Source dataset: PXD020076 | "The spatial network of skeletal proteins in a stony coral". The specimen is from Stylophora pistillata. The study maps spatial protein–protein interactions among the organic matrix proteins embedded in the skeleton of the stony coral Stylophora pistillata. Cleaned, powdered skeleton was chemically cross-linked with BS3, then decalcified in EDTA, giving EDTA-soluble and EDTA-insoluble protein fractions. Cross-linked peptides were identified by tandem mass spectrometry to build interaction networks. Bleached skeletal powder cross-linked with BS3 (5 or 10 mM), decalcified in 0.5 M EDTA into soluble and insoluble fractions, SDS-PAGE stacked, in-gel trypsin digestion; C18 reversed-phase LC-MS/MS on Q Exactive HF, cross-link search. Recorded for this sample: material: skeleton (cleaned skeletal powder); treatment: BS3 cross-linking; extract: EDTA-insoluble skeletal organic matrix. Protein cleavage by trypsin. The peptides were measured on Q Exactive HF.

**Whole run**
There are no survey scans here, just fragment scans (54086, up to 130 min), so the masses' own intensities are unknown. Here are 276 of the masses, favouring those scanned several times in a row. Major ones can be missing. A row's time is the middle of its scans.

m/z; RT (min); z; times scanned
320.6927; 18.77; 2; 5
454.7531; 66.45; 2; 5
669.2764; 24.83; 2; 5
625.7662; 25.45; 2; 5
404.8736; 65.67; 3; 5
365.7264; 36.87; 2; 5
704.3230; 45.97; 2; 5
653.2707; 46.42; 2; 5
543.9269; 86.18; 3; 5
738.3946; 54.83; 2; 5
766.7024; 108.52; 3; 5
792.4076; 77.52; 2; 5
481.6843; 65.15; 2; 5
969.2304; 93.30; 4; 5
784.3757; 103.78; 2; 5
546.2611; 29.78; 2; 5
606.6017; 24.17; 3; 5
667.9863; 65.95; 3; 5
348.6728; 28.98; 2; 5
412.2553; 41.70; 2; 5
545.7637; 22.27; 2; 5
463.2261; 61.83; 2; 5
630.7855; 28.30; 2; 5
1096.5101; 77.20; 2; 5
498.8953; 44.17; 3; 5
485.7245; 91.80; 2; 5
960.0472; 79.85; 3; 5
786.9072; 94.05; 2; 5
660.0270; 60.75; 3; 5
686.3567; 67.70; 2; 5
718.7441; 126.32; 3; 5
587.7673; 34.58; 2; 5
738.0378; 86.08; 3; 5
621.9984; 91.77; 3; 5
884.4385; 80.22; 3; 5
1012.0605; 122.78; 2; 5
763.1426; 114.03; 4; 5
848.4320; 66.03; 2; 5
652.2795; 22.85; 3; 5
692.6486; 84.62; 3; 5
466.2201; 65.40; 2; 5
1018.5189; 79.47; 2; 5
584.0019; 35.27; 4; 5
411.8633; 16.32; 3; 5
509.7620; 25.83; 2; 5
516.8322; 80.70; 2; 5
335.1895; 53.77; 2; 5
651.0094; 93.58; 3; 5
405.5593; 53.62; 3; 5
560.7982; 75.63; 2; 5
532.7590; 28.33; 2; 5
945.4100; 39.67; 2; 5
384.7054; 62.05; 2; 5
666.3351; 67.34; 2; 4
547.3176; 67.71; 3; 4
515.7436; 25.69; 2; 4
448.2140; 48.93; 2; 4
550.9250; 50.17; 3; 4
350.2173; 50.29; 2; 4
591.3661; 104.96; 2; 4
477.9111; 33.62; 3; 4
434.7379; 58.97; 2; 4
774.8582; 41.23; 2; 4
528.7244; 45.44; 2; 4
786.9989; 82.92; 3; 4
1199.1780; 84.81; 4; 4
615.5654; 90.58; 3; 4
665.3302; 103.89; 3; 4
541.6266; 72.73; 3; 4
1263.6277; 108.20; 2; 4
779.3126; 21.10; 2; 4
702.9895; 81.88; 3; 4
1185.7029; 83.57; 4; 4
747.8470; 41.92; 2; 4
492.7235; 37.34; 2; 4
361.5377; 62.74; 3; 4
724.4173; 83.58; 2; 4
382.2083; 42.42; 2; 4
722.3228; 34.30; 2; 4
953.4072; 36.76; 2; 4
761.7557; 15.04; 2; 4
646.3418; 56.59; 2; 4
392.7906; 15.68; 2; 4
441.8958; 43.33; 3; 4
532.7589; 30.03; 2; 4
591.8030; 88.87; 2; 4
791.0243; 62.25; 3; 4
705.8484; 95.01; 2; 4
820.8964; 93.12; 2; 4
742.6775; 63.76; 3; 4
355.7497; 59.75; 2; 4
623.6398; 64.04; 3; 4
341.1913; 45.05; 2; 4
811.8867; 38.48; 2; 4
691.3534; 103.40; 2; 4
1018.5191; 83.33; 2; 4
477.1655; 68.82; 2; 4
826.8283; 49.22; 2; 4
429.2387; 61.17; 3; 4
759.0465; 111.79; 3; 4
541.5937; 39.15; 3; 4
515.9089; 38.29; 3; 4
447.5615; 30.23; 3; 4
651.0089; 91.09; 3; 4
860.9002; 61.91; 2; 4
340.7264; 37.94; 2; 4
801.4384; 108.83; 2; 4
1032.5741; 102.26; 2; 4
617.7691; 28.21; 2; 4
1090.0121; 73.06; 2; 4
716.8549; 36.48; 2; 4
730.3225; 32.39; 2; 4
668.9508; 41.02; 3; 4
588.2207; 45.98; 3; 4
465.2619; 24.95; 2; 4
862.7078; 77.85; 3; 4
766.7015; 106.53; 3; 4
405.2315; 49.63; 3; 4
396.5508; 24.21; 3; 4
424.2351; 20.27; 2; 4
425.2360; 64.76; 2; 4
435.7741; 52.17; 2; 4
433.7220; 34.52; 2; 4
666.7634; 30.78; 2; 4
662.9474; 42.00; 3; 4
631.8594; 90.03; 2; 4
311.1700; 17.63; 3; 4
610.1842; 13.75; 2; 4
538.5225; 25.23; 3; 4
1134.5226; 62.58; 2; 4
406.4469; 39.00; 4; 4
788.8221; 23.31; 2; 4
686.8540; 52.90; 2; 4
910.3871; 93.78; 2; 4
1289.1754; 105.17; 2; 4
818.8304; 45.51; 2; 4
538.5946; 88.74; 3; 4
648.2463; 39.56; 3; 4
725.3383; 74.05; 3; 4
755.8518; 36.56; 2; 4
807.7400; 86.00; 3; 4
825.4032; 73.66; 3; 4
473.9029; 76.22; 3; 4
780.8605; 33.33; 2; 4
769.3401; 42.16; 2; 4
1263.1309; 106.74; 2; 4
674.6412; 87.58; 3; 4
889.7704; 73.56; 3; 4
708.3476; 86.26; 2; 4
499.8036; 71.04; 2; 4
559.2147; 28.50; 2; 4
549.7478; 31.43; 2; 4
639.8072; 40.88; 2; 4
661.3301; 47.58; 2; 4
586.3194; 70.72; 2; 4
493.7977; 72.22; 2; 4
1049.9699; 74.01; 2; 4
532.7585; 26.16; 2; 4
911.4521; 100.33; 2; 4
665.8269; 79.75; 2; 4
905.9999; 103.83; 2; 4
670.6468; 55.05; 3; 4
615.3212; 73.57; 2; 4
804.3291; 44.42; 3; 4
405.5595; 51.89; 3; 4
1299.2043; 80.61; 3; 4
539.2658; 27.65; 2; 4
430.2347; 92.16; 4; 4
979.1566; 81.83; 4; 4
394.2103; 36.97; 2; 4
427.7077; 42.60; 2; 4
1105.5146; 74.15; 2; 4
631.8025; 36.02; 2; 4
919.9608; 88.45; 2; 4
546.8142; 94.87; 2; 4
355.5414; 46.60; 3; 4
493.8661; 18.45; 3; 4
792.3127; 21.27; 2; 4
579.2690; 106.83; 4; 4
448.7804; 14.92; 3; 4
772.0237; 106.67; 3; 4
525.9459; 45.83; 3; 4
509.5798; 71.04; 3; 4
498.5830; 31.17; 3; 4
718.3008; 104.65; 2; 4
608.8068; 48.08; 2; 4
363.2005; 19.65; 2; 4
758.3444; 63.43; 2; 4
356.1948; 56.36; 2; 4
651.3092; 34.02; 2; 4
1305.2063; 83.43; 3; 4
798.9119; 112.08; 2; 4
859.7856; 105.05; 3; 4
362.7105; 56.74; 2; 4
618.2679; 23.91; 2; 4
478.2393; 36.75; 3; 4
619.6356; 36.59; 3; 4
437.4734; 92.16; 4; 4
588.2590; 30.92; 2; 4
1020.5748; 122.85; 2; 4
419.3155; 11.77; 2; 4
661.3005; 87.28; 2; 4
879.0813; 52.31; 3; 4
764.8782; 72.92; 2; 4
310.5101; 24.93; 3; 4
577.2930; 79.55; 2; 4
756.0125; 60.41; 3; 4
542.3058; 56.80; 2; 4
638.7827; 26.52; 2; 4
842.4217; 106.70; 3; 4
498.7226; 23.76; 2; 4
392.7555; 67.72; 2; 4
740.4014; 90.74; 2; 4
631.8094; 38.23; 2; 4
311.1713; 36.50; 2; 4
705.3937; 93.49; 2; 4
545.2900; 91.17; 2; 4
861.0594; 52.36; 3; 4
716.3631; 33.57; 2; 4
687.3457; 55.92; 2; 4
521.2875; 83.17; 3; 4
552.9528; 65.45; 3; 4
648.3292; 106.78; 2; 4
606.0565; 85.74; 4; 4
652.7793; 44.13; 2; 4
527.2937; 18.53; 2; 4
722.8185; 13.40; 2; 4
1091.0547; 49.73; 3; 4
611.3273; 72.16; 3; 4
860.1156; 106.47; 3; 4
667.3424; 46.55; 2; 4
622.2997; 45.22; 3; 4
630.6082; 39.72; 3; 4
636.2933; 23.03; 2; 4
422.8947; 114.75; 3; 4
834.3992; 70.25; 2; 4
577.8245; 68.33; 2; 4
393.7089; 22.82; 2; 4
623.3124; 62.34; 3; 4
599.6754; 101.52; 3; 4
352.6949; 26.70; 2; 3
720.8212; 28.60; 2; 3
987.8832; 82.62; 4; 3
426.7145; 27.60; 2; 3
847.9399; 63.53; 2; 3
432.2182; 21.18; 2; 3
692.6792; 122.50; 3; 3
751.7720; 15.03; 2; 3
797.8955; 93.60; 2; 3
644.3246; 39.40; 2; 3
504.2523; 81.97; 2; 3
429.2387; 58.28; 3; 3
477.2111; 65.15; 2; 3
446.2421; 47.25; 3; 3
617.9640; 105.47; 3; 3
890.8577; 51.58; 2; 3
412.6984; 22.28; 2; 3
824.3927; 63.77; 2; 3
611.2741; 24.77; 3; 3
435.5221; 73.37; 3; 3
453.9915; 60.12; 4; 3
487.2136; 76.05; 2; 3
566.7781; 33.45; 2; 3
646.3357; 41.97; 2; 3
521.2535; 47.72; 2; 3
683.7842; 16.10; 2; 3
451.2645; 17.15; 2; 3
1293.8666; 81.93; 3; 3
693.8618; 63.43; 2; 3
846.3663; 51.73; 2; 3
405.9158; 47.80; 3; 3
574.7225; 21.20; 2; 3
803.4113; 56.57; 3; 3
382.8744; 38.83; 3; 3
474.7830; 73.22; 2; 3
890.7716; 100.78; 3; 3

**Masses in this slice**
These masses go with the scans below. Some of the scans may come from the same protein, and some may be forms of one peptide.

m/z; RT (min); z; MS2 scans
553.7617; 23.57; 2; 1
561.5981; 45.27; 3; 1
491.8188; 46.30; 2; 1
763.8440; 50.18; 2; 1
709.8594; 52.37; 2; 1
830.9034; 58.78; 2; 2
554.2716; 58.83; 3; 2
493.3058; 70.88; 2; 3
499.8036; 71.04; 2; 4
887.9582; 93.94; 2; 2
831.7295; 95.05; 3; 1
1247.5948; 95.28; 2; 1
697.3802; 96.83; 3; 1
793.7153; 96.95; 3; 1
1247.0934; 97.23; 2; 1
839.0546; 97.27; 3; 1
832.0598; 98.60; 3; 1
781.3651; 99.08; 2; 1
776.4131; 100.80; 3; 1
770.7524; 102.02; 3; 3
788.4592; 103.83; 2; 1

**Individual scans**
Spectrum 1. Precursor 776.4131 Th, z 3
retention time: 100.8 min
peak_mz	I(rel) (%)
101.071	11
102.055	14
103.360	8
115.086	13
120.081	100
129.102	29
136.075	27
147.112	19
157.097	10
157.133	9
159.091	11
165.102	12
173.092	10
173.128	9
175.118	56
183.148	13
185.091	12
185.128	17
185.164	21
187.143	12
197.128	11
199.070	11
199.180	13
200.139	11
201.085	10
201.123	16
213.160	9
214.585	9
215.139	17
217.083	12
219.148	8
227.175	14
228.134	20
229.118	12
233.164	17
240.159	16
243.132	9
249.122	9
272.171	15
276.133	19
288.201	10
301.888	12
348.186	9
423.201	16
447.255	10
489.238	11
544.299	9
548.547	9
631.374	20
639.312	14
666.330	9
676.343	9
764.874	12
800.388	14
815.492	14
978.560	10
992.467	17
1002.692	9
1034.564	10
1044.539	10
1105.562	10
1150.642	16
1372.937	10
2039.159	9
Peptide call: NLNRPYSM[+15.9949]ALTAYALALVNSK selected as M+1, probability 0.95
Protein: C3/C5 convertase (C3, A0A2B4SDG2)
Peak labels:
y1-H2O 129.102
imm. Y 136.075
b2 228.134
y6 631.374
y1 147.112
b8 992.467
y11 1150.642
y8 815.492
b11++ 639.312
a2 200.139
y9 978.560
y4 447.255
y3 348.186
b12-NH3++ 666.330

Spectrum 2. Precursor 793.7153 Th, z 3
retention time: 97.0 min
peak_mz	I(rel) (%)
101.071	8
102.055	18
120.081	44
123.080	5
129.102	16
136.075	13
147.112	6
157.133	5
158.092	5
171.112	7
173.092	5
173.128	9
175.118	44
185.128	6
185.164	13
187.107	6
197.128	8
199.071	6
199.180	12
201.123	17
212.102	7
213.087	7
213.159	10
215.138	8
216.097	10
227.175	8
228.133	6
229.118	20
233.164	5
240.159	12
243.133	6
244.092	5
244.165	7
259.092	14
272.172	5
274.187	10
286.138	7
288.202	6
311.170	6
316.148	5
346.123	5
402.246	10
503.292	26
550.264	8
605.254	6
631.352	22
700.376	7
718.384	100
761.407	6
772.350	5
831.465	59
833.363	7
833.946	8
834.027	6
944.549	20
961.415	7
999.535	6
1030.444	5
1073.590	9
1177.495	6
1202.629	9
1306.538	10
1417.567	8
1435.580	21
Peptide call: LDLGDGFDQSEEEILSQTQVR, probability 0.99
Protein: C3/C5 convertase (C3, A0A2B4SDG2)
Peak labels:
y6 718.384
y7 831.465
y1 175.118
imm. F 120.081
y4 503.292
y5 631.352
b13 1435.580
b2 229.118
y8 944.549
imm. E 102.055
a2 201.123
int(EE) 259.092
int(IL-CO) 199.180
y3 402.246
y2 274.187
int(QS) 216.097
b12 1306.538
y10 1202.629
y9 1073.590
int(EI-CO) 215.138
b13-H2O 1417.567
int(IL) 227.175
imm. Q 101.071
b8 833.363
int(DLG) 286.138
b9 961.415
y6-H2O 700.376
int(LG) 171.112
b11 1177.495
int(EI) 243.133
int(QV) 228.133
int(DQ) 244.092
y1-NH3 158.092
b10-H2O 1030.444
int(SEE) 346.123

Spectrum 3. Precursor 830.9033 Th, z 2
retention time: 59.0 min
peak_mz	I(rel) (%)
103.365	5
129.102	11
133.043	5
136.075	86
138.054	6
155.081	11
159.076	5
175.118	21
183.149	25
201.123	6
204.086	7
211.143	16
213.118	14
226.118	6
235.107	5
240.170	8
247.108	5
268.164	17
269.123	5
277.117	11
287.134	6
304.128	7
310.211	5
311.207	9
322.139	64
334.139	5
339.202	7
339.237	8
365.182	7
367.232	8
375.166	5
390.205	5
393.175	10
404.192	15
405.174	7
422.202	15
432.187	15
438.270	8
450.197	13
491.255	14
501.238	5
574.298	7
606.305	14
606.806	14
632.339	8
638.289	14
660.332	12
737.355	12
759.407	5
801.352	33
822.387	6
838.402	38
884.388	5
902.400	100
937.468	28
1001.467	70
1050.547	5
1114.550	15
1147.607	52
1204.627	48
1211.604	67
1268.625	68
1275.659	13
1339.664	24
Peptide call: TGYAGPIVTYM[+15.9949]TSQR, probability 0.99
Protein: C3/C5 convertase (C3, A0A2B4SDG2)
Peak labels:
y7 902.400
imm. Y 136.075
y8 1001.467
y11 1268.625
y10 1211.604
b3 322.139
y10-CH4SO 1147.607
y11-CH4SO 1204.627
y7-CH4SO 838.402
y6 801.352
y8-CH4SO 937.468
int(PI-CO) 183.149
y12 1339.664
y1 175.118
int(GPI) 268.164
int(PI) 211.143
a5 422.202
b5-H2O 432.187
y9 1114.550
y5 638.289
y10++ M+1 606.806
y10++ 606.305
y4 491.255
b5 450.197
y12-CH4SO 1275.659
b7 660.332
y6-CH4SO 737.355
int(GP) 155.081
b4 393.175
a7 632.339
int(GPIV) 367.232
a4 365.182
int(AGPI) 339.202
b3-H2O 304.128
int(AGP) 226.118
precursor-NH3++ 822.387
int(VT) 201.123
int(YA) 235.107
b2 159.076
y8++ 501.238
y3 390.205
y9-CH4SO 1050.547
y7-H2O 884.388
b4-H2O 375.166
int(PIV) 310.211
b8 759.407

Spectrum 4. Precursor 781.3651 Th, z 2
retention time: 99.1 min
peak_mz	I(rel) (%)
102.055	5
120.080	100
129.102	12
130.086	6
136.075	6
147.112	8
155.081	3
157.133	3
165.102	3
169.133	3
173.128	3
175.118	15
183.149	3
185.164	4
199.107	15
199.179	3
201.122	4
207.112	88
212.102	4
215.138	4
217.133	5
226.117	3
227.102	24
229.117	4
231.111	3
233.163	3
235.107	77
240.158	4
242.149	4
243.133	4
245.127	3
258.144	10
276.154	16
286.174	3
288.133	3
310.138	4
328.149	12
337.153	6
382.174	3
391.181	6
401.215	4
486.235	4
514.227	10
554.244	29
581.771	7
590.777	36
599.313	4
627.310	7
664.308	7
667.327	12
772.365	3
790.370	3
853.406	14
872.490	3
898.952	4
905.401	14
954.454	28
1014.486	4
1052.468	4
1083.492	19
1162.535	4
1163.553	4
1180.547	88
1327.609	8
Peptide call: SFFPETWIYDEK, probability 0.99
Protein: C3/C5 convertase (C3, A0A2B4SDG2)
Peak labels:
imm. F 120.080
y9 1180.547
a2 207.112
b2 235.107
y9++ 590.777
y4 554.244
y7 954.454
int(PE) 227.102
y8 1083.492
y2 276.154
int(PE-CO) 199.107
y6 853.406
y5 667.327
int(PET) 328.149
y1-H2O 129.102
y2-H2O 258.144
int(PETW) 514.227
y1 147.112
y10 1327.609
y9-H2O++ 581.771
int(PETWI) 627.310
y10++ 664.308
y3 391.181
imm. Y 136.075
y1-NH3 130.086
int(FP-CO) 217.133
imm. E 102.055
y9-H2O 1162.535
int(TWI) 401.215
int(PET-H2O) 310.138
int(FP) 245.127
b3 382.174
int(TW) 288.133
int(PETWIY) 790.370

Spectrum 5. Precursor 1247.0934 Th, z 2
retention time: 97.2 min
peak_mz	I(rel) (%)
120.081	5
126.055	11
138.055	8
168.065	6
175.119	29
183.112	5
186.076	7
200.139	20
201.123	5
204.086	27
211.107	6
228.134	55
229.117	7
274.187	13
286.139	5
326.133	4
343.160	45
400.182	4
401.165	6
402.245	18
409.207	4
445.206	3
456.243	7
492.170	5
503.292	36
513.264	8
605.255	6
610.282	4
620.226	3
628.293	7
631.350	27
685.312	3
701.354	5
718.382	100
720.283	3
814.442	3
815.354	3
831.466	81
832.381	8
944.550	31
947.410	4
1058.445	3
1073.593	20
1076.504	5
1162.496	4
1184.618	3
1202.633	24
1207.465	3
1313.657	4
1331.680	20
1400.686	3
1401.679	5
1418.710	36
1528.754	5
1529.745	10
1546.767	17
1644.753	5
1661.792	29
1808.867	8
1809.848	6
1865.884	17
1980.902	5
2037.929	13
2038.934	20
Against scan 2, the neutral mass is about 114.05 Da heavier. Recurring here: scan 2's y3, y4, y5, y6, y7, y8, y9 and y10. Moved by the same mass: scan 2's b2 to 343.160 (b3 here), b8 to 947.410 (b9 here).
Peptide call: NLDLGDGFDQSEEEILSQTQVR, probability 0.99
Protein: C3/C5 convertase (C3, A0A2B4SDG2)
Peak labels:
y6 718.382
y7 831.466
b2 228.134
b3 343.160
y12 1418.710
y4 503.292
y8 944.550
y1 175.119
y14 1661.792
y5 631.350
y10 1202.633
y11 1331.680
y9 1073.593
a2 200.139
y18 M+1 2038.934
y3 402.245
y16 1865.884
y13 1546.767
y18 2037.929
y2 274.187
y13-NH3 1529.745
b8 832.381
b5 513.264
y15 1808.867
b6 628.293
b4 456.243
int(LD) 229.117
b2-NH3 211.107
int(DLGD) 401.165
int(LS) 201.123
y17 1980.902
y14-NH3 1644.753
y12-NH3 1401.679
int(LS-H2O) 183.112
int(DLG) 286.139
y13-H2O 1528.754
y6-NH3 701.354
imm. F 120.081
b3-NH3 326.133
y11-H2O 1313.657
b9 947.410
b11 1162.496
b6-H2O 610.282
y7-NH3 814.442
b7 685.312
int(SQTQ) 445.206
b10-NH3 1058.445
y12-H2O 1400.686
b8-NH3 815.354
y10-H2O 1184.618

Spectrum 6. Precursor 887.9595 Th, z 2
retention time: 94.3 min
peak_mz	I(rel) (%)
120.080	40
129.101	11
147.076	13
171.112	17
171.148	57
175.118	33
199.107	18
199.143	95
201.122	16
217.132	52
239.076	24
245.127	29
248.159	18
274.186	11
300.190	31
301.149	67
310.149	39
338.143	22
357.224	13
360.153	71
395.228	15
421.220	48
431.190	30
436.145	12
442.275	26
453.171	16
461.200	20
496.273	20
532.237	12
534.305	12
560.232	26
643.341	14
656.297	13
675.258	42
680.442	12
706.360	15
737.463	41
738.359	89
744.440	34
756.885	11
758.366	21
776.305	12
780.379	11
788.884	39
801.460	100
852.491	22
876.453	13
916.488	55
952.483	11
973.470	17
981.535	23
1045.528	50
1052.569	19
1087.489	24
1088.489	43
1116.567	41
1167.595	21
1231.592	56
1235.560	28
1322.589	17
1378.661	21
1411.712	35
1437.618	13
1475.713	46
Peptide call: VVTPFDAEN[+0.9840]GPLIM[+15.9949]VR, probability 0.99
Protein: C3/C5 convertase (C3, A0A2B4SDG2)
Peak labels:
y7 801.460
b2 199.143
y13++ 738.359
int(PFD) 360.153
a2 171.148
y11 1231.592
y8 916.488
int(PF-CO) 217.132
y9 1045.528
y3 421.220
y13 1475.713
int(PFDAEN[+0.9840]) 675.258
y7-CH4SO 737.463
y10 1116.567
imm. F 120.080
y14++ 788.884
y13-CH4SO 1411.712
y6 744.440
y1 175.118
b3 300.190
int(PFDA) 431.190
int(PF) 245.127
int(PFDAE) 560.232
y9-CH4SO 981.535
y8-CH4SO 852.491
y11-CH4SO 1167.595
y12 1378.661
int(TPFD) 461.200
y10-CH4SO 1052.569
int(TP) 199.107
int(TP-CO) 171.112
int(VT) 201.122
y13-CH4SO++ 706.360
y3-CH4SO 357.224
y6-CH4SO 680.442
y4 534.305
y2 274.186
y14-CH4SO++ 756.885

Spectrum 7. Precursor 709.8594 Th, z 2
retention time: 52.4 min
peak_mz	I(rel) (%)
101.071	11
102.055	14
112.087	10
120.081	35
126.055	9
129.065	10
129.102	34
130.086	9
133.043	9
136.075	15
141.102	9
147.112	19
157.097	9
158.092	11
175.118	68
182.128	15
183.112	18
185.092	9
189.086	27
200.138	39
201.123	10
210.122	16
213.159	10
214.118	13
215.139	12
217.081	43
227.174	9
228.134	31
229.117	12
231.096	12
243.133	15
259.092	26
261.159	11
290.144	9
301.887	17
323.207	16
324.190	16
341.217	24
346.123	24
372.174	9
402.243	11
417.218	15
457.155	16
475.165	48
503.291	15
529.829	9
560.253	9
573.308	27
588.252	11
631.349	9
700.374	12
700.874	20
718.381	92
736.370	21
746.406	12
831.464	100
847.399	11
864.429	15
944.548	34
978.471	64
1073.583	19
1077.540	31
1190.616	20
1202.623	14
Compared with scan 2, the neutral mass is about 960.42 Da lighter. Recurring here: scan 2's y3, y4, y5, y6, y7, y8, y9 and y10. Shifted by that mass: that scan's b11 to 217.081 (b2 here), b12 to 346.123 (b3 here), b13 to 475.165 (b4 here).
Peptide call: SEEEILSQTQVR, probability 0.99
Protein: C3/C5 convertase (C3, A0A2B4SDG2)
Peak labels:
y7 831.464
y6 718.381
y1 175.118
b4 475.165
b2 217.081
int(QV-CO) 200.138
y8 944.548
int(QV) 228.134
a2 189.086
int(EE) 259.092
b3 346.123
y9 1073.583
int(LS-H2O) 183.112
b4-H2O 457.155
int(EI) 243.133
y4 503.291
imm. E 102.055
y10 1202.623
int(EE-CO) 231.096
y6-H2O 700.374
int(EI-CO) 215.139
y3 402.243
b5 588.252
y1-NH3 158.092
imm. Q 101.071
imm. R-NH3 112.087
int(LS) 201.123
y5 631.349
int(IL) 227.174
a5 560.253
int(EEI) 372.174

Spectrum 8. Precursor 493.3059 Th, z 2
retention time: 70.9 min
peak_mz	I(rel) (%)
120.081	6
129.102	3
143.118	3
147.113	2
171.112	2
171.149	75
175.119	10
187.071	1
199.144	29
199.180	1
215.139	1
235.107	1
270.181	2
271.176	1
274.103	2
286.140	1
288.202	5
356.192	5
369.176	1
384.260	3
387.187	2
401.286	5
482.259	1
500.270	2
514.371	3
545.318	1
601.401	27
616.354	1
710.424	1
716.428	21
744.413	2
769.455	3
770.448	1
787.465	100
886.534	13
Peptide call: VVADSILLR, probability 0.99
Protein: C3/C5 convertase (C3, A0A2B4SDG2)
Peak labels:
y7 787.465
a2 171.149
b2 199.144
y5 601.401
y6 716.428
y8 886.534
y1 175.119
y2 288.202
y3 401.286
y4 514.371
int(VA-CO) 143.118
y3-NH3 384.260
y7-H2O 769.455
int(ADSI) 387.187
b3 270.181
int(VA) 171.112
int(ADS) 274.103
y2-NH3 271.176
int(VAD) 286.140
int(AD) 187.071

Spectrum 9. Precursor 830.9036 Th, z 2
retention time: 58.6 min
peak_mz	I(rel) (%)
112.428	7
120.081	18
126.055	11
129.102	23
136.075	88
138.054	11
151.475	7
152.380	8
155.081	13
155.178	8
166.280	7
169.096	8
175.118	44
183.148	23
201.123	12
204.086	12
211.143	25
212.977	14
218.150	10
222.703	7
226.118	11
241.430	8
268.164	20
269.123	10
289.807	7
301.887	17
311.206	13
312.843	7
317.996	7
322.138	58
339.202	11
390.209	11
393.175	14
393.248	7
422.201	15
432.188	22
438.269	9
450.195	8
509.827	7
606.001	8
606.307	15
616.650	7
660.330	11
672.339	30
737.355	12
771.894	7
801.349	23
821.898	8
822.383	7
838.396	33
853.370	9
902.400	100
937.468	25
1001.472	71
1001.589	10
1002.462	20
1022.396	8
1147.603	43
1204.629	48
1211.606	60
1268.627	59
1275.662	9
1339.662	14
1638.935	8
Same precursor as scan 3 and at about the same time. Recurring here: that scan's y3, y6, y7, y8, y10, y10++, y11 and y12.
Peptide call: TGYAGPIVTYM[+15.9949]TSQR, probability 0.99
Protein: C3/C5 convertase (C3, A0A2B4SDG2)
Peak labels:
y7 902.400
imm. Y 136.075
y8 1001.472
y10 1211.606
y11 1268.627
b3 322.138
y11-CH4SO 1204.629
y1 175.118
y10-CH4SO 1147.603
y7-CH4SO 838.396
y8-CH4SO 937.468
int(PI) 211.143
int(PI-CO) 183.148
y6 801.349
b5-H2O 432.188
int(GPI) 268.164
y10++ 606.307
a5 422.201
b4 393.175
y12 1339.662
int(GP) 155.081
y6-CH4SO 737.355
int(VT) 201.123
b7 660.330
int(AGP) 226.118
int(AGPI) 339.202
y3 390.209
y12-CH4SO 1275.662
b5 450.195
precursor-H2O++ 821.898
precursor-NH3++ 822.383

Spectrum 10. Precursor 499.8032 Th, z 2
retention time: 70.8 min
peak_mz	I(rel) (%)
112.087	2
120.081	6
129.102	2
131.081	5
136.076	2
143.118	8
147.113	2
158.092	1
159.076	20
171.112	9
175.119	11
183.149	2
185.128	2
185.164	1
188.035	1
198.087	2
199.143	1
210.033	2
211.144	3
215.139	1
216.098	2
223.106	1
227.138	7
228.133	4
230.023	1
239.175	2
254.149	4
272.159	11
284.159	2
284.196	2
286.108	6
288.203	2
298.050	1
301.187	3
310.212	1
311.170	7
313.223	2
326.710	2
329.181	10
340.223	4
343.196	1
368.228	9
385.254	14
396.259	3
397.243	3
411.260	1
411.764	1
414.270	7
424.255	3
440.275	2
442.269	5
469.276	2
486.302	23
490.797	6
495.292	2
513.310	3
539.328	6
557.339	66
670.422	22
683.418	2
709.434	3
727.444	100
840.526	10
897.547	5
Peptide call: TGLGLATPLR, probability 0.99
Protein: C3/C5 convertase (C3, A0A2B4SDG2)
Peak labels:
y7 727.444
y5 557.339
y4 486.302
y6 670.422
b2 159.076
y3 385.254
y1 175.119
b3 272.159
y8 840.526
b4 329.181
y3-NH3 368.228
int(GL) 171.112
int(GL-CO) 143.118
a5 414.270
b4-H2O 311.170
y5-H2O 539.328
precursor-H2O++ 490.797
y9 897.547
a2 131.081
b5 442.269
b3-H2O 254.149
int(GLG) 228.133
a4 301.187
y7-H2O 709.434
int(PL) 211.144
b5-H2O 424.255
b6-H2O 495.292
y4-NH3 469.276
y9-H2O++ 440.275
int(LGL) 284.196
y6-H2O++ 326.710
y2 288.203
int(LA) 185.128
int(PL-CO) 183.149
imm. R-NH3 112.087
y1-NH3 158.092
y8-H2O++ 411.764
int(GLAT) 343.196

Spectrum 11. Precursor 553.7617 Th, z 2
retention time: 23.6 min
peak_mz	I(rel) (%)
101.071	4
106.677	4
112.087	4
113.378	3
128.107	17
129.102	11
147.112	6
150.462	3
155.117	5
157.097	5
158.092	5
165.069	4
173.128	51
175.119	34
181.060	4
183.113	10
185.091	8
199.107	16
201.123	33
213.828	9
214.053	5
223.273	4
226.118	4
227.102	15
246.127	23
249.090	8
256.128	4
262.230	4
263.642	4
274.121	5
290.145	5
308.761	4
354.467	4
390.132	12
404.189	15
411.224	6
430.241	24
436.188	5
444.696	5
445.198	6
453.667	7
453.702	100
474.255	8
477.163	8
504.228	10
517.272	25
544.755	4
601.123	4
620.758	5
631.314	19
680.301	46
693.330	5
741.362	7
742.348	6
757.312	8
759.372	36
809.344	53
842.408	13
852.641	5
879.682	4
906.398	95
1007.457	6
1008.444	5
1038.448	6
Peptide call: VTM[+15.9949]QNLNDR, probability 0.70; else VTPEM[+31.9898]SPSAR, probability 0.20
Another sequence also explains some of the peaks.
Protein: Keratin, type I cytoskeletal 10 (KRT10, P13645, Homo sapiens) (or a close relative), a common contaminant, if the peptide is right
Peak labels under the best match:
y7++ 453.702
y7 906.398
a2 173.128
y6 759.372
y1 175.119
b2 201.123
y4 517.272
y5 631.314
y3 404.189
y7-CH4SO 842.408
b2-H2O 183.113
y8++ 504.228
int(TM[+15.9949]) 249.090
y6-H2O 741.362
y7-NH3++ 445.198
y8 1007.457
y6-NH3 742.348
y1-NH3 158.092
y2 290.145
precursor-H2O++ 544.755
imm. Q 101.071
imm. R-NH3 112.087

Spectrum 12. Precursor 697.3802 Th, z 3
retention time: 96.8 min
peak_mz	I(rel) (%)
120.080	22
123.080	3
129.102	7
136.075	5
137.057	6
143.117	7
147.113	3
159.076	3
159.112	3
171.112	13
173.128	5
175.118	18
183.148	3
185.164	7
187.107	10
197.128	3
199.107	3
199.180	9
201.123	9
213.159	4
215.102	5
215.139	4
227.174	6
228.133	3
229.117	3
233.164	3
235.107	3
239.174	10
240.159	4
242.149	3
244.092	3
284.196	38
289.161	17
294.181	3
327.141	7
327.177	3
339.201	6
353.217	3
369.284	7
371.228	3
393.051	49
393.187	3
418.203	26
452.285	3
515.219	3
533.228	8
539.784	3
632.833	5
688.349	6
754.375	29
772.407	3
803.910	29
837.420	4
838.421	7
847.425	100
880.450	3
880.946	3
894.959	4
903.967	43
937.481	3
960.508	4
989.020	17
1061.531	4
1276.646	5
Peptide call: LGLLSVDQSVYLLRN[+0.9840]ENR, probability 0.95
Protein: C3/C5 convertase (C3, A0A2B4SDG2)
Peak labels:
y14++ 847.425
y15++ 903.967
b3 284.196
y12++ 754.375
y13++ 803.910
y3 418.203
y1 175.118
y2 289.161
y17++ 989.020
b2 171.112
int(SV) 187.107
int(LL-CO) 199.180
int(LS) 201.123
y4 533.228
a2 143.117
y14-H2O++ 838.421
int(LL) 227.174
y11-NH3++ 688.349
y10++ 632.833
int(VD) 215.102
int(LS-CO) 173.128
imm. Y 136.075
y8-NH3 1061.531
y16++ 960.508
y15-H2O++ 894.959
y4-H2O 515.219
int(GLLS) 371.228
int(SV-CO) 159.112
y8++ 539.784
int(DQ) 244.092

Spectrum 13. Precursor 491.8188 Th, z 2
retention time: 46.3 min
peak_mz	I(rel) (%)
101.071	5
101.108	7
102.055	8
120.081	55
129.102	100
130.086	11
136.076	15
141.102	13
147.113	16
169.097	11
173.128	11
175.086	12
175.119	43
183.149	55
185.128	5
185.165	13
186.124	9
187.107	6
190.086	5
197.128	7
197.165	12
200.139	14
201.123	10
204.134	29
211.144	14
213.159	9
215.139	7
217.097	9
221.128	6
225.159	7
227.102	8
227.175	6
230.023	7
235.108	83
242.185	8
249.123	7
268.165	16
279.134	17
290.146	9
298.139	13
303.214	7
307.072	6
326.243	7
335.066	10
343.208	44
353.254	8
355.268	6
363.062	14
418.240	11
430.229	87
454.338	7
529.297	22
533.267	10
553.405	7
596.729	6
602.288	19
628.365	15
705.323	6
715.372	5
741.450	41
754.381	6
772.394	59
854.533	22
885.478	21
Peptide call: KLLVVPEGK, probability 0.99
Protein: C3/C5 convertase (C3, A0A2B4SDG2)
Peak labels:
y1-H2O 129.102
y4 430.229
y7 741.450
y2 204.134
y8 854.533
y5 529.297
y1 147.113
y6 628.365
y1-NH3 130.086
y2-H2O 186.124
b2 242.185
imm. E 102.055
b5 553.405
int(LLV) 326.243
b4 454.338
a1 101.108
b2-NH3 225.159
b3 355.268
y2-NH3 187.107

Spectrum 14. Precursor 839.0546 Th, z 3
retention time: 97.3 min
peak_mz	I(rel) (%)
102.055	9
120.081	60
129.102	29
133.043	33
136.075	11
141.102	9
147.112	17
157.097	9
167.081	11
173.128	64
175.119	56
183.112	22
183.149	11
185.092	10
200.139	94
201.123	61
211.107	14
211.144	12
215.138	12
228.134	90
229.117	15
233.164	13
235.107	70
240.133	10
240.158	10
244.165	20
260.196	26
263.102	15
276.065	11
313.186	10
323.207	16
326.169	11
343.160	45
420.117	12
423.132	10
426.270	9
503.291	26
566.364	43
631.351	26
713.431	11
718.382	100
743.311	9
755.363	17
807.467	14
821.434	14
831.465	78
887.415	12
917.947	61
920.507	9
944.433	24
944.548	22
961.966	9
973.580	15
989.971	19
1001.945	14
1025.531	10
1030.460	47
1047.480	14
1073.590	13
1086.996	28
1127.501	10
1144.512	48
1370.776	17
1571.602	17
Against scan 5, the neutral mass is about 21.97 Da heavier. The peaks in common include that scan's b3, y1, y4, y5, y6, y7, y8 and y9.
Peptide call: NLDLGDGFDQSEEEILSQTQVR plus a sodium ion in place of a proton (+21.982 Da), site not determined, probability 0.90
Protein: C3/C5 convertase (C3, A0A2B4SDG2)
Peak labels:
y6 718.382
a2 200.139
b2 228.134
y7 831.465
int(FD-CO) 235.107
int(LS-CO) 173.128
int(LS) 201.123
imm. F 120.081
y1 175.119
y20++ 1144.512
y18++ 1030.460
b3 343.160
y19++ 1086.996
y5 631.351
y4 503.291
y16++ 944.433
int(LS-H2O) 183.112
y8 944.548
b14 1571.602
int(LD) 229.117
int(FD) 263.102
b2-NH3 211.107
y17++ 1001.945
y9 1073.590
imm. E 102.055

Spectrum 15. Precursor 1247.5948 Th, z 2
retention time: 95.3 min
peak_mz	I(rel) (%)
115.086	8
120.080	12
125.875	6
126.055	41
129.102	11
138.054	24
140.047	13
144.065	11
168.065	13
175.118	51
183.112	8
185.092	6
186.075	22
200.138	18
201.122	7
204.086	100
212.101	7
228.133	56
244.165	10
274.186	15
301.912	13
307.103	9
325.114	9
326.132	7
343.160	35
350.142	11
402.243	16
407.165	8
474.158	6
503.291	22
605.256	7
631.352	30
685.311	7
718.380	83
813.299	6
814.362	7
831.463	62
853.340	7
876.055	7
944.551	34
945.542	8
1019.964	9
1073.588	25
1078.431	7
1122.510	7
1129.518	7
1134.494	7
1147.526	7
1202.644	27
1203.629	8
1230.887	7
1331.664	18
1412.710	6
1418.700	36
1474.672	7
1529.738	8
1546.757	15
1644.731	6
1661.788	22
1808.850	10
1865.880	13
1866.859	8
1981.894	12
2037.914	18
Peptide call: NLDLGDGFDQSEEEILSQTQVR selected as M+1, probability 0.99
Protein: C3/C5 convertase (C3, A0A2B4SDG2)
Peak labels:
y6 718.380
y7 831.463
b2 228.133
y1 175.118
y12 1418.700
b3 343.160
y8 944.551
y5 631.352
y10 1202.644
y9 1073.588
y4 503.291
y14 1661.788
y11 1331.664
a2 200.138
y18 2037.914
y3 402.243
y13 1546.757
y2 274.186
y16 1865.880
imm. F 120.080
y15 1808.850
int(LS-H2O) 183.112
y13-NH3 1529.738
b3-NH3 326.132
b7 685.311
int(LS) 201.122
b8-H2O 814.362

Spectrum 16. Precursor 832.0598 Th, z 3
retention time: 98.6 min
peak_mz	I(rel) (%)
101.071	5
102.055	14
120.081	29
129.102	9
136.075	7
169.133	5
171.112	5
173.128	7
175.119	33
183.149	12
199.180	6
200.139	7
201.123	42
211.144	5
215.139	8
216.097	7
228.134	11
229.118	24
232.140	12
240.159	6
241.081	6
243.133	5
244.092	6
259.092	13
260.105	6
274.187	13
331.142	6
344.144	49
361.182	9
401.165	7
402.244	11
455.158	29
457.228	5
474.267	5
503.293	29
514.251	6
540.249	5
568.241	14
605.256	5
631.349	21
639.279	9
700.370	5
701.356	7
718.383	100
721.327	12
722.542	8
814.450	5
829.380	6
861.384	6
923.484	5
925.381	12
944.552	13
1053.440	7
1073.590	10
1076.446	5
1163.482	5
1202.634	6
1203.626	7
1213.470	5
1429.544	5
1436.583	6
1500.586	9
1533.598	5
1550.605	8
Against scan 5, the neutral mass is about 0.99 Da heavier. Recurring here: scan 5's y2, y3, y4, y5, y6, y8, y9 and y10. Shifted by that mass: that scan's b2 to 229.118, b3 to 344.144, b4 to 457.228, b5 to 514.251, b11 to 1163.482.
Peptide call: N[+0.9840]LDLGDGFDQSEEEILSQTQVR, probability 0.98
Protein: C3/C5 convertase (C3, A0A2B4SDG2)
Peak labels:
y6 718.383
b3 344.144
a2 201.123
y1 175.119
y4 503.293
imm. F 120.081
b2 229.118
y5 631.349
imm. E 102.055
y2 274.187
y8 944.552
int(EE) 259.092
y3 402.244
int(QV) 228.134
y9 1073.590
b14 1550.605
int(EI-CO) 215.139
int(QS) 216.097
int(QV-CO) 200.139
int(DLGD) 401.165
y6-NH3 701.356
int(EE-H2O) 241.081
y10 1202.634
b5 514.251
int(DQ) 244.092
y6-H2O 700.370
b10 1076.446
b4 457.228
b11 1163.482
imm. Q 101.071
int(EI) 243.133
int(LG) 171.112

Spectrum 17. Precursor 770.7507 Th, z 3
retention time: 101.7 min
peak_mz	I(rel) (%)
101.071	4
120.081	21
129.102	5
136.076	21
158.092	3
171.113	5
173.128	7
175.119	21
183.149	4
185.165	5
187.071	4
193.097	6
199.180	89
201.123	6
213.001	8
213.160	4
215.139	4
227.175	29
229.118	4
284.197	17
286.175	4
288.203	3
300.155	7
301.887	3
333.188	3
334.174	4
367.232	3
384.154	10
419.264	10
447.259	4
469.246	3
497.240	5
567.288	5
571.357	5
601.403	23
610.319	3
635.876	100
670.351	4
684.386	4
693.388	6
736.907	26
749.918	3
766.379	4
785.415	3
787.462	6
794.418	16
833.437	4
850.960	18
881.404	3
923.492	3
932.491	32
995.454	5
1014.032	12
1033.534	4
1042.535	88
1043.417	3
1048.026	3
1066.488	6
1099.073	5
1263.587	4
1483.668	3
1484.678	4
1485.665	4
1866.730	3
Relative to scan 8, this peptide measures about 1324.63 Da heavier. Recurring here: that scan's y1, y2, y5 and y7.
Peptide call: LIGYYIDSN[+0.9840]ERVVADSILLR, probability 0.99
Protein: C3/C5 convertase (C3, A0A2B4SDG2)
Peak labels:
y11++ 635.876
a2 199.180
y18++ 1042.535
y16++ 932.491
b2 227.175
y13++ 736.907
y5 601.403
y1 175.119
imm. Y 136.076
y15++ 850.960
b3 284.197
y14++ 794.418
y17++ 1014.032
a4 419.264
int(GYY) 384.154
int(SI-CO) 173.128
y12++ 693.388
int(SI) 201.123
y7 787.462
int(IGYY) 497.240
y19++ 1099.073
int(IG) 171.113
y10++ 571.357
y18-H2O++ 1033.534
int(IGY) 334.174
y12-H2O++ 684.386
int(ID) 229.118
b4 447.259
int(AD) 187.071
y2 288.203
b5 610.319
y1-NH3 158.092
y16-H2O++ 923.492
y14-H2O++ 785.415

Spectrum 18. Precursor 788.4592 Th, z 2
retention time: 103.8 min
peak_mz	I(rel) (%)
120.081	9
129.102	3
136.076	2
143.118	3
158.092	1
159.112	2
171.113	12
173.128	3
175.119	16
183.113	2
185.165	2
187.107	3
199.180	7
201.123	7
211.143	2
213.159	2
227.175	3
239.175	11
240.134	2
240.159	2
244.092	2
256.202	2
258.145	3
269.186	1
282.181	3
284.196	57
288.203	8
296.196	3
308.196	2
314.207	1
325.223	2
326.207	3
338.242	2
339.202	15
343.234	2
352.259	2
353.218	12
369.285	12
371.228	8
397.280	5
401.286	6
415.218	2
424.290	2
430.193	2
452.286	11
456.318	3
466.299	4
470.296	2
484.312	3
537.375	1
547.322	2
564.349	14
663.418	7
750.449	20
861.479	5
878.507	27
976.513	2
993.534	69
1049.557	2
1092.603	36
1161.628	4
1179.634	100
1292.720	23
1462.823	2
Compared with scan 12, this peptide measures about 514.21 Da lighter. Recurring here: that scan's b2, b3 and y1.
Peptide call: LGLLSVDQSVYLLR, probability 0.99
Protein: C3/C5 convertase (C3, A0A2B4SDG2)
Peak labels:
y10 1179.634
y8 993.534
b3 284.196
y9 1092.603
y7 878.507
y11 1292.720
y6 750.449
y1 175.119
y4 564.349
a4 369.285
b2 171.113
y2 288.203
int(GLLS) 371.228
y5 663.418
int(LS) 201.123
int(LL-CO) 199.180
y3 401.286
y7-NH3 861.479
b4 397.280
y10-H2O 1161.628
b5-H2O 466.299
int(LL) 227.175
int(LS-CO) 173.128
a5 456.318
b5 484.312
int(SV) 187.107
a2 143.118
int(LLS-H2O) 296.196
y8-NH3 976.513
int(SV-CO) 159.112
imm. Y 136.076
a3 256.202
int(DQ) 244.092
int(LSVD) 415.218
int(SVDQ) 430.193
int(LS-H2O) 183.113
y4-NH3 547.322
y13 1462.823
int(LLS) 314.207
y1-NH3 158.092

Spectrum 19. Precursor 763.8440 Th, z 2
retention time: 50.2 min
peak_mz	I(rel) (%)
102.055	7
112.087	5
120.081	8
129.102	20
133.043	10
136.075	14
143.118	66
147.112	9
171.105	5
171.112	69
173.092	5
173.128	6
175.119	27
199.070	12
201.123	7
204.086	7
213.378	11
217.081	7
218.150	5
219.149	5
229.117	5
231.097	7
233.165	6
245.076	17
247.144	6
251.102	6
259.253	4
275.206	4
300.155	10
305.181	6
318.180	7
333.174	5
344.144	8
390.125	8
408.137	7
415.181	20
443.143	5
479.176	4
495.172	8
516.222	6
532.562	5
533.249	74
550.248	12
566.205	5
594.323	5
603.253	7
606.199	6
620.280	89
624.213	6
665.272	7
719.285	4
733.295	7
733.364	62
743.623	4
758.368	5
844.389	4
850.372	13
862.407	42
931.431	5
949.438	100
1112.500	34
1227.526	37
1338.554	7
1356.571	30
Peptide call: AVEDYSELSPTC[+57.0215]R, probability 0.99
Protein: C3/C5 convertase (C3, A0A2B4SDG2)
Peak labels:
y8 949.438
y5 620.280
y4 533.249
b2 171.112
a2 143.118
y6 733.364
y7 862.407
y10 1227.526
y9 1112.500
y11 1356.571
y1 175.119
b4 415.181
int(ED) 245.076
imm. Y 136.075
int(SE-H2O) 199.070
imm. C(cam) 133.043
b3 300.155
int(VED) 344.144
int(EDY-H2O) 390.125
int(EDYS) 495.172
y5-NH3 603.253
int(SE) 217.081
b6 665.272
y11-H2O 1338.554
imm. E 102.055
int(LS) 201.123
int(EDY) 408.137
int(LS-CO) 173.128
int(YS) 251.102
y4-NH3 516.222
y8-H2O 931.431
imm. R-NH3 112.087
int(VE) 229.117
y7-H2O 844.389

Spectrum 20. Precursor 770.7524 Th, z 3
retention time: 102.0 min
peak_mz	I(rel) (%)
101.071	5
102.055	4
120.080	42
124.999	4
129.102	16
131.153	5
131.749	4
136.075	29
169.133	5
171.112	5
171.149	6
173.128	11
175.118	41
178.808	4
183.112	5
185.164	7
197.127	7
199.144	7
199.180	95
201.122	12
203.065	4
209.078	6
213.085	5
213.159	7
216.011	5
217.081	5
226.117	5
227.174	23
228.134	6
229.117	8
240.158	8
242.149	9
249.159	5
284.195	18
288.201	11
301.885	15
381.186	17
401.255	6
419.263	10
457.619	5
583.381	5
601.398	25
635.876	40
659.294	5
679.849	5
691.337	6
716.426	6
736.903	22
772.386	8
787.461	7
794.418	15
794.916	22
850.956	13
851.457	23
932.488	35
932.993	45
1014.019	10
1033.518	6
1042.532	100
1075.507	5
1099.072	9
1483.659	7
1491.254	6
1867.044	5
Same precursor as scan 17 and at about the same time. Shared peaks include that scan's y11++, y13++, y14++, y15++, y16++, y17++, y18++ and y19++.
Peptide call: LIGYYIDSN[+0.9840]ERVVADSILLR, probability 0.99
Protein: C3/C5 convertase (C3, A0A2B4SDG2)
Peak labels:
y18++ 1042.532
a2 199.180
y16++ M+1 932.993
y1 175.118
y11++ 635.876
y16++ 932.488
imm. Y 136.075
y5 601.398
b2 227.174
y15++ M+1 851.457
y14++ M+1 794.916
y13++ 736.903
b3 284.195
y14++ 794.418
y15++ 850.956
int(SI) 201.122
y2 288.201
int(SI-CO) 173.128
y17++ 1014.019
y19++ 1099.072
int(ID) 229.117
int(VV) 199.144
y7 787.461
y18-H2O++ 1033.518
y6 716.426
int(VV-CO) 171.149
int(IG) 171.112
int(SI-H2O) 183.112
int(DS) 203.065
imm. E 102.055

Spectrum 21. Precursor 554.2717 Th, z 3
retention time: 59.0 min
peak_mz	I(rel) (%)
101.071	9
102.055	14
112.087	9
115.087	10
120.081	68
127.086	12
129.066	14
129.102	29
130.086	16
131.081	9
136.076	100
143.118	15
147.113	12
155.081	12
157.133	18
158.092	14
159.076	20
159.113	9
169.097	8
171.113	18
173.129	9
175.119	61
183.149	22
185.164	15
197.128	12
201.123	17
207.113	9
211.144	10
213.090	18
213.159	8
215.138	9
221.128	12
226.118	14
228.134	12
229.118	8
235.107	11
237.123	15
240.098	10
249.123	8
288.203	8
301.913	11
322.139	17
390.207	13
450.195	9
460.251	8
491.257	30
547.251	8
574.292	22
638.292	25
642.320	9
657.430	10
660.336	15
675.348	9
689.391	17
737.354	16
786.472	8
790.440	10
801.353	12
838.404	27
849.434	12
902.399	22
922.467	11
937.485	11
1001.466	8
The same neutral mass as scan 9, in a different charge state and at about the same time. Recurring here: scan 9's b3, b5, b7, y1, y3, y6, y7 and y8.
Peptide call: TGYAGPIVTYM[+15.9949]TSQR, probability 0.99
Protein: C3/C5 convertase (C3, A0A2B4SDG2)
Peak labels:
imm. Y 136.076
y1 175.119
y4 491.257
y7-CH4SO 838.404
y5 638.292
y7 902.399
y5-CH4SO 574.292
b2 159.076
b3 322.139
y6-CH4SO 737.354
b7 660.336
y4-H2O++ 237.123
y1-NH3 158.092
int(AGP) 226.118
y3 390.207
y6 801.353
b7-H2O 642.320
b5 450.195
imm. R-NH3 112.087
imm. Q 101.071
a2 131.081
y8 1001.466
b6 547.251

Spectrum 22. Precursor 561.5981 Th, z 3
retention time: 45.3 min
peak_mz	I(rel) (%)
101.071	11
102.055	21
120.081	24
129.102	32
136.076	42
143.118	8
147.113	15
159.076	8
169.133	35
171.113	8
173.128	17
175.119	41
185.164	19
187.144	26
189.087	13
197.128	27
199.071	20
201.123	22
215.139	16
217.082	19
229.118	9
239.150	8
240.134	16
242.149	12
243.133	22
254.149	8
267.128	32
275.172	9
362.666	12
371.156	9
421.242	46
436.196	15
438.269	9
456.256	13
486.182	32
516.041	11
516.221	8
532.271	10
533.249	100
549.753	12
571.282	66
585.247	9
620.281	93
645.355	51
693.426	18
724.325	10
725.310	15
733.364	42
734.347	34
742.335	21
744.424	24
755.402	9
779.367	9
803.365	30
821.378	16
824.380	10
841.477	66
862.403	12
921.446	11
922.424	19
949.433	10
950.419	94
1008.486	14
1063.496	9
Relative to scan 19, the neutral mass is about 156.10 Da heavier. Shared peaks include scan 19's y1, y4, y5, y6, y7 and y8. Shifted by that mass: that scan's b3 to 456.256 (b4 here), b4 to 571.282 (b5 here), b6 to 821.378 (b7 here).
Peptide call: RAVEDYSELSPTC[+57.0215]R, probability 0.99
Protein: C3/C5 convertase (C3, A0A2B4SDG2)
Peak labels:
y4 533.249
b8 950.419
y5 620.281
b5 571.282
imm. Y 136.076
y6 733.364
y1 175.119
b6 734.347
y4++ 267.128
b7-H2O 803.365
int(LS) 201.123
int(EL) 243.133
imm. E 102.055
int(SE-H2O) 199.071
a8 922.424
int(SE) 217.082
int(LS-CO) 173.128
int(EL-CO) 215.139
b7 821.378
y3 436.196
int(SE-CO) 189.087
b4 456.256
y7 862.403
y8 949.433
int(VE) 229.118
b9 1063.496
int(AV-CO) 143.118
y4-NH3 516.221
int(AV) 171.113

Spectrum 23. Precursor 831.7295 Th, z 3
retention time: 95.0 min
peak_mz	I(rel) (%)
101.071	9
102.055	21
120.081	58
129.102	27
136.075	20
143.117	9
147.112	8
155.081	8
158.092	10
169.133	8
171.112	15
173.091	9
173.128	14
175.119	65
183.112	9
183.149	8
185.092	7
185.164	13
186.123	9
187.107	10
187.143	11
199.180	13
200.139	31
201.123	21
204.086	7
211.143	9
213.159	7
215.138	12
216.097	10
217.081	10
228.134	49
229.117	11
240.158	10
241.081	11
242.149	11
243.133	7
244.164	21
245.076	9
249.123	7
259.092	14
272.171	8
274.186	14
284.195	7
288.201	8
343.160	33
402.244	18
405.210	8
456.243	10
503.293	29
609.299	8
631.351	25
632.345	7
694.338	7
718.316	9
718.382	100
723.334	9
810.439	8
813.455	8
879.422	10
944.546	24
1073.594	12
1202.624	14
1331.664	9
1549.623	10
The same neutral mass as scan 5, in a different charge state, but 2 min earlier. Recurring here: scan 5's y3, y4, y5, y6, y8, y9, y10 and y11.
Peptide call: NLDLGDGFDQSEEEILSQTQVR, probability 0.99
Protein: C3/C5 convertase (C3, A0A2B4SDG2)
Peak labels:
y6 718.382
y1 175.119
imm. F 120.081
b2 228.134
b3 343.160
a2 200.139
y4 503.293
y5 631.351
y8 944.546
int(LS) 201.123
imm. E 102.055
y3 402.244
int(LG) 171.112
int(EE) 259.092
y10 1202.624
y2 274.186
int(LS-CO) 173.128
int(EI-CO) 215.138
y9 1073.594
int(EE-H2O) 241.081
int(LD) 229.117
y1-NH3 158.092
int(QS) 216.097
b14 1549.623
b4 456.243
int(SE) 217.081
int(LS-H2O) 183.112
int(LG-CO) 143.117
imm. Q 101.071
y11 1331.664
y7-H2O 813.455
int(EI) 243.133

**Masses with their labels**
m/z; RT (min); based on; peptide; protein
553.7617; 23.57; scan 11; VTM[+15.9949]QNLNDR (uncertain); KRT10 of Homo sapiens (or a close relative), a contaminant, if the peptide is right
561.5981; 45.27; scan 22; RAVEDYSELSPTC[+57.0215]R; C3/C5 convertase (A0A2B4SDG2)
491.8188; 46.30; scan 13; KLLVVPEGK; C3/C5 convertase (A0A2B4SDG2)
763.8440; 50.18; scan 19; AVEDYSELSPTC[+57.0215]R; C3/C5 convertase (A0A2B4SDG2)
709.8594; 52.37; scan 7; SEEEILSQTQVR; C3/C5 convertase (A0A2B4SDG2)
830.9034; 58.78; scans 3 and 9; TGYAGPIVTYM[+15.9949]TSQR; C3/C5 convertase (A0A2B4SDG2)
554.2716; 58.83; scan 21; TGYAGPIVTYM[+15.9949]TSQR; C3/C5 convertase (A0A2B4SDG2)
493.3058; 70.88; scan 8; VVADSILLR; C3/C5 convertase (A0A2B4SDG2)
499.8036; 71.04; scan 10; TGLGLATPLR; C3/C5 convertase (A0A2B4SDG2)
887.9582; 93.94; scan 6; VVTPFDAEN[+0.9840]GPLIM[+15.9949]VR; C3/C5 convertase (A0A2B4SDG2)
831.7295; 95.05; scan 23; NLDLGDGFDQSEEEILSQTQVR; C3/C5 convertase (A0A2B4SDG2)
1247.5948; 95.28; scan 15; NLDLGDGFDQSEEEILSQTQVR selected as M+1; C3/C5 convertase (A0A2B4SDG2)
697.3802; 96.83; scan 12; LGLLSVDQSVYLLRN[+0.9840]ENR; C3/C5 convertase (A0A2B4SDG2)
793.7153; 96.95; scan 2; LDLGDGFDQSEEEILSQTQVR; C3/C5 convertase (A0A2B4SDG2)
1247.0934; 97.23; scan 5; NLDLGDGFDQSEEEILSQTQVR; C3/C5 convertase (A0A2B4SDG2)
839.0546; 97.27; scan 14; NLDLGDGFDQSEEEILSQTQVR and a sodium ion in place of a proton (+21.982 Da), position not fixed by the fragments; C3/C5 convertase (A0A2B4SDG2)
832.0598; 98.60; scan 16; N[+0.9840]LDLGDGFDQSEEEILSQTQVR; C3/C5 convertase (A0A2B4SDG2)
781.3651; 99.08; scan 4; SFFPETWIYDEK; C3/C5 convertase (A0A2B4SDG2)
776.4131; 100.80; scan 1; NLNRPYSM[+15.9949]ALTAYALALVNSK selected as M+1; C3/C5 convertase (A0A2B4SDG2)
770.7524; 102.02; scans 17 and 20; LIGYYIDSN[+0.9840]ERVVADSILLR; C3/C5 convertase (A0A2B4SDG2)
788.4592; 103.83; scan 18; LGLLSVDQSVYLLR; C3/C5 convertase (A0A2B4SDG2)

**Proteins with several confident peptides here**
- Scans 1, 2, 3, 4, 5, 6, 7, 8, 9, 10, 12, 13, 14, 15, 16, 17, 18, 19, 20, 21, 22 and 23: 15 peptides of C3/C5 convertase (C3, A0A2B4SDG2). These scans cover residues 1320-1335, 1378-1397, 1446-1463, 1525-1538, 1560-1593, 1625-1634, 1747-1755, 2015-2035 and 2084-2098 of its 2548 residues.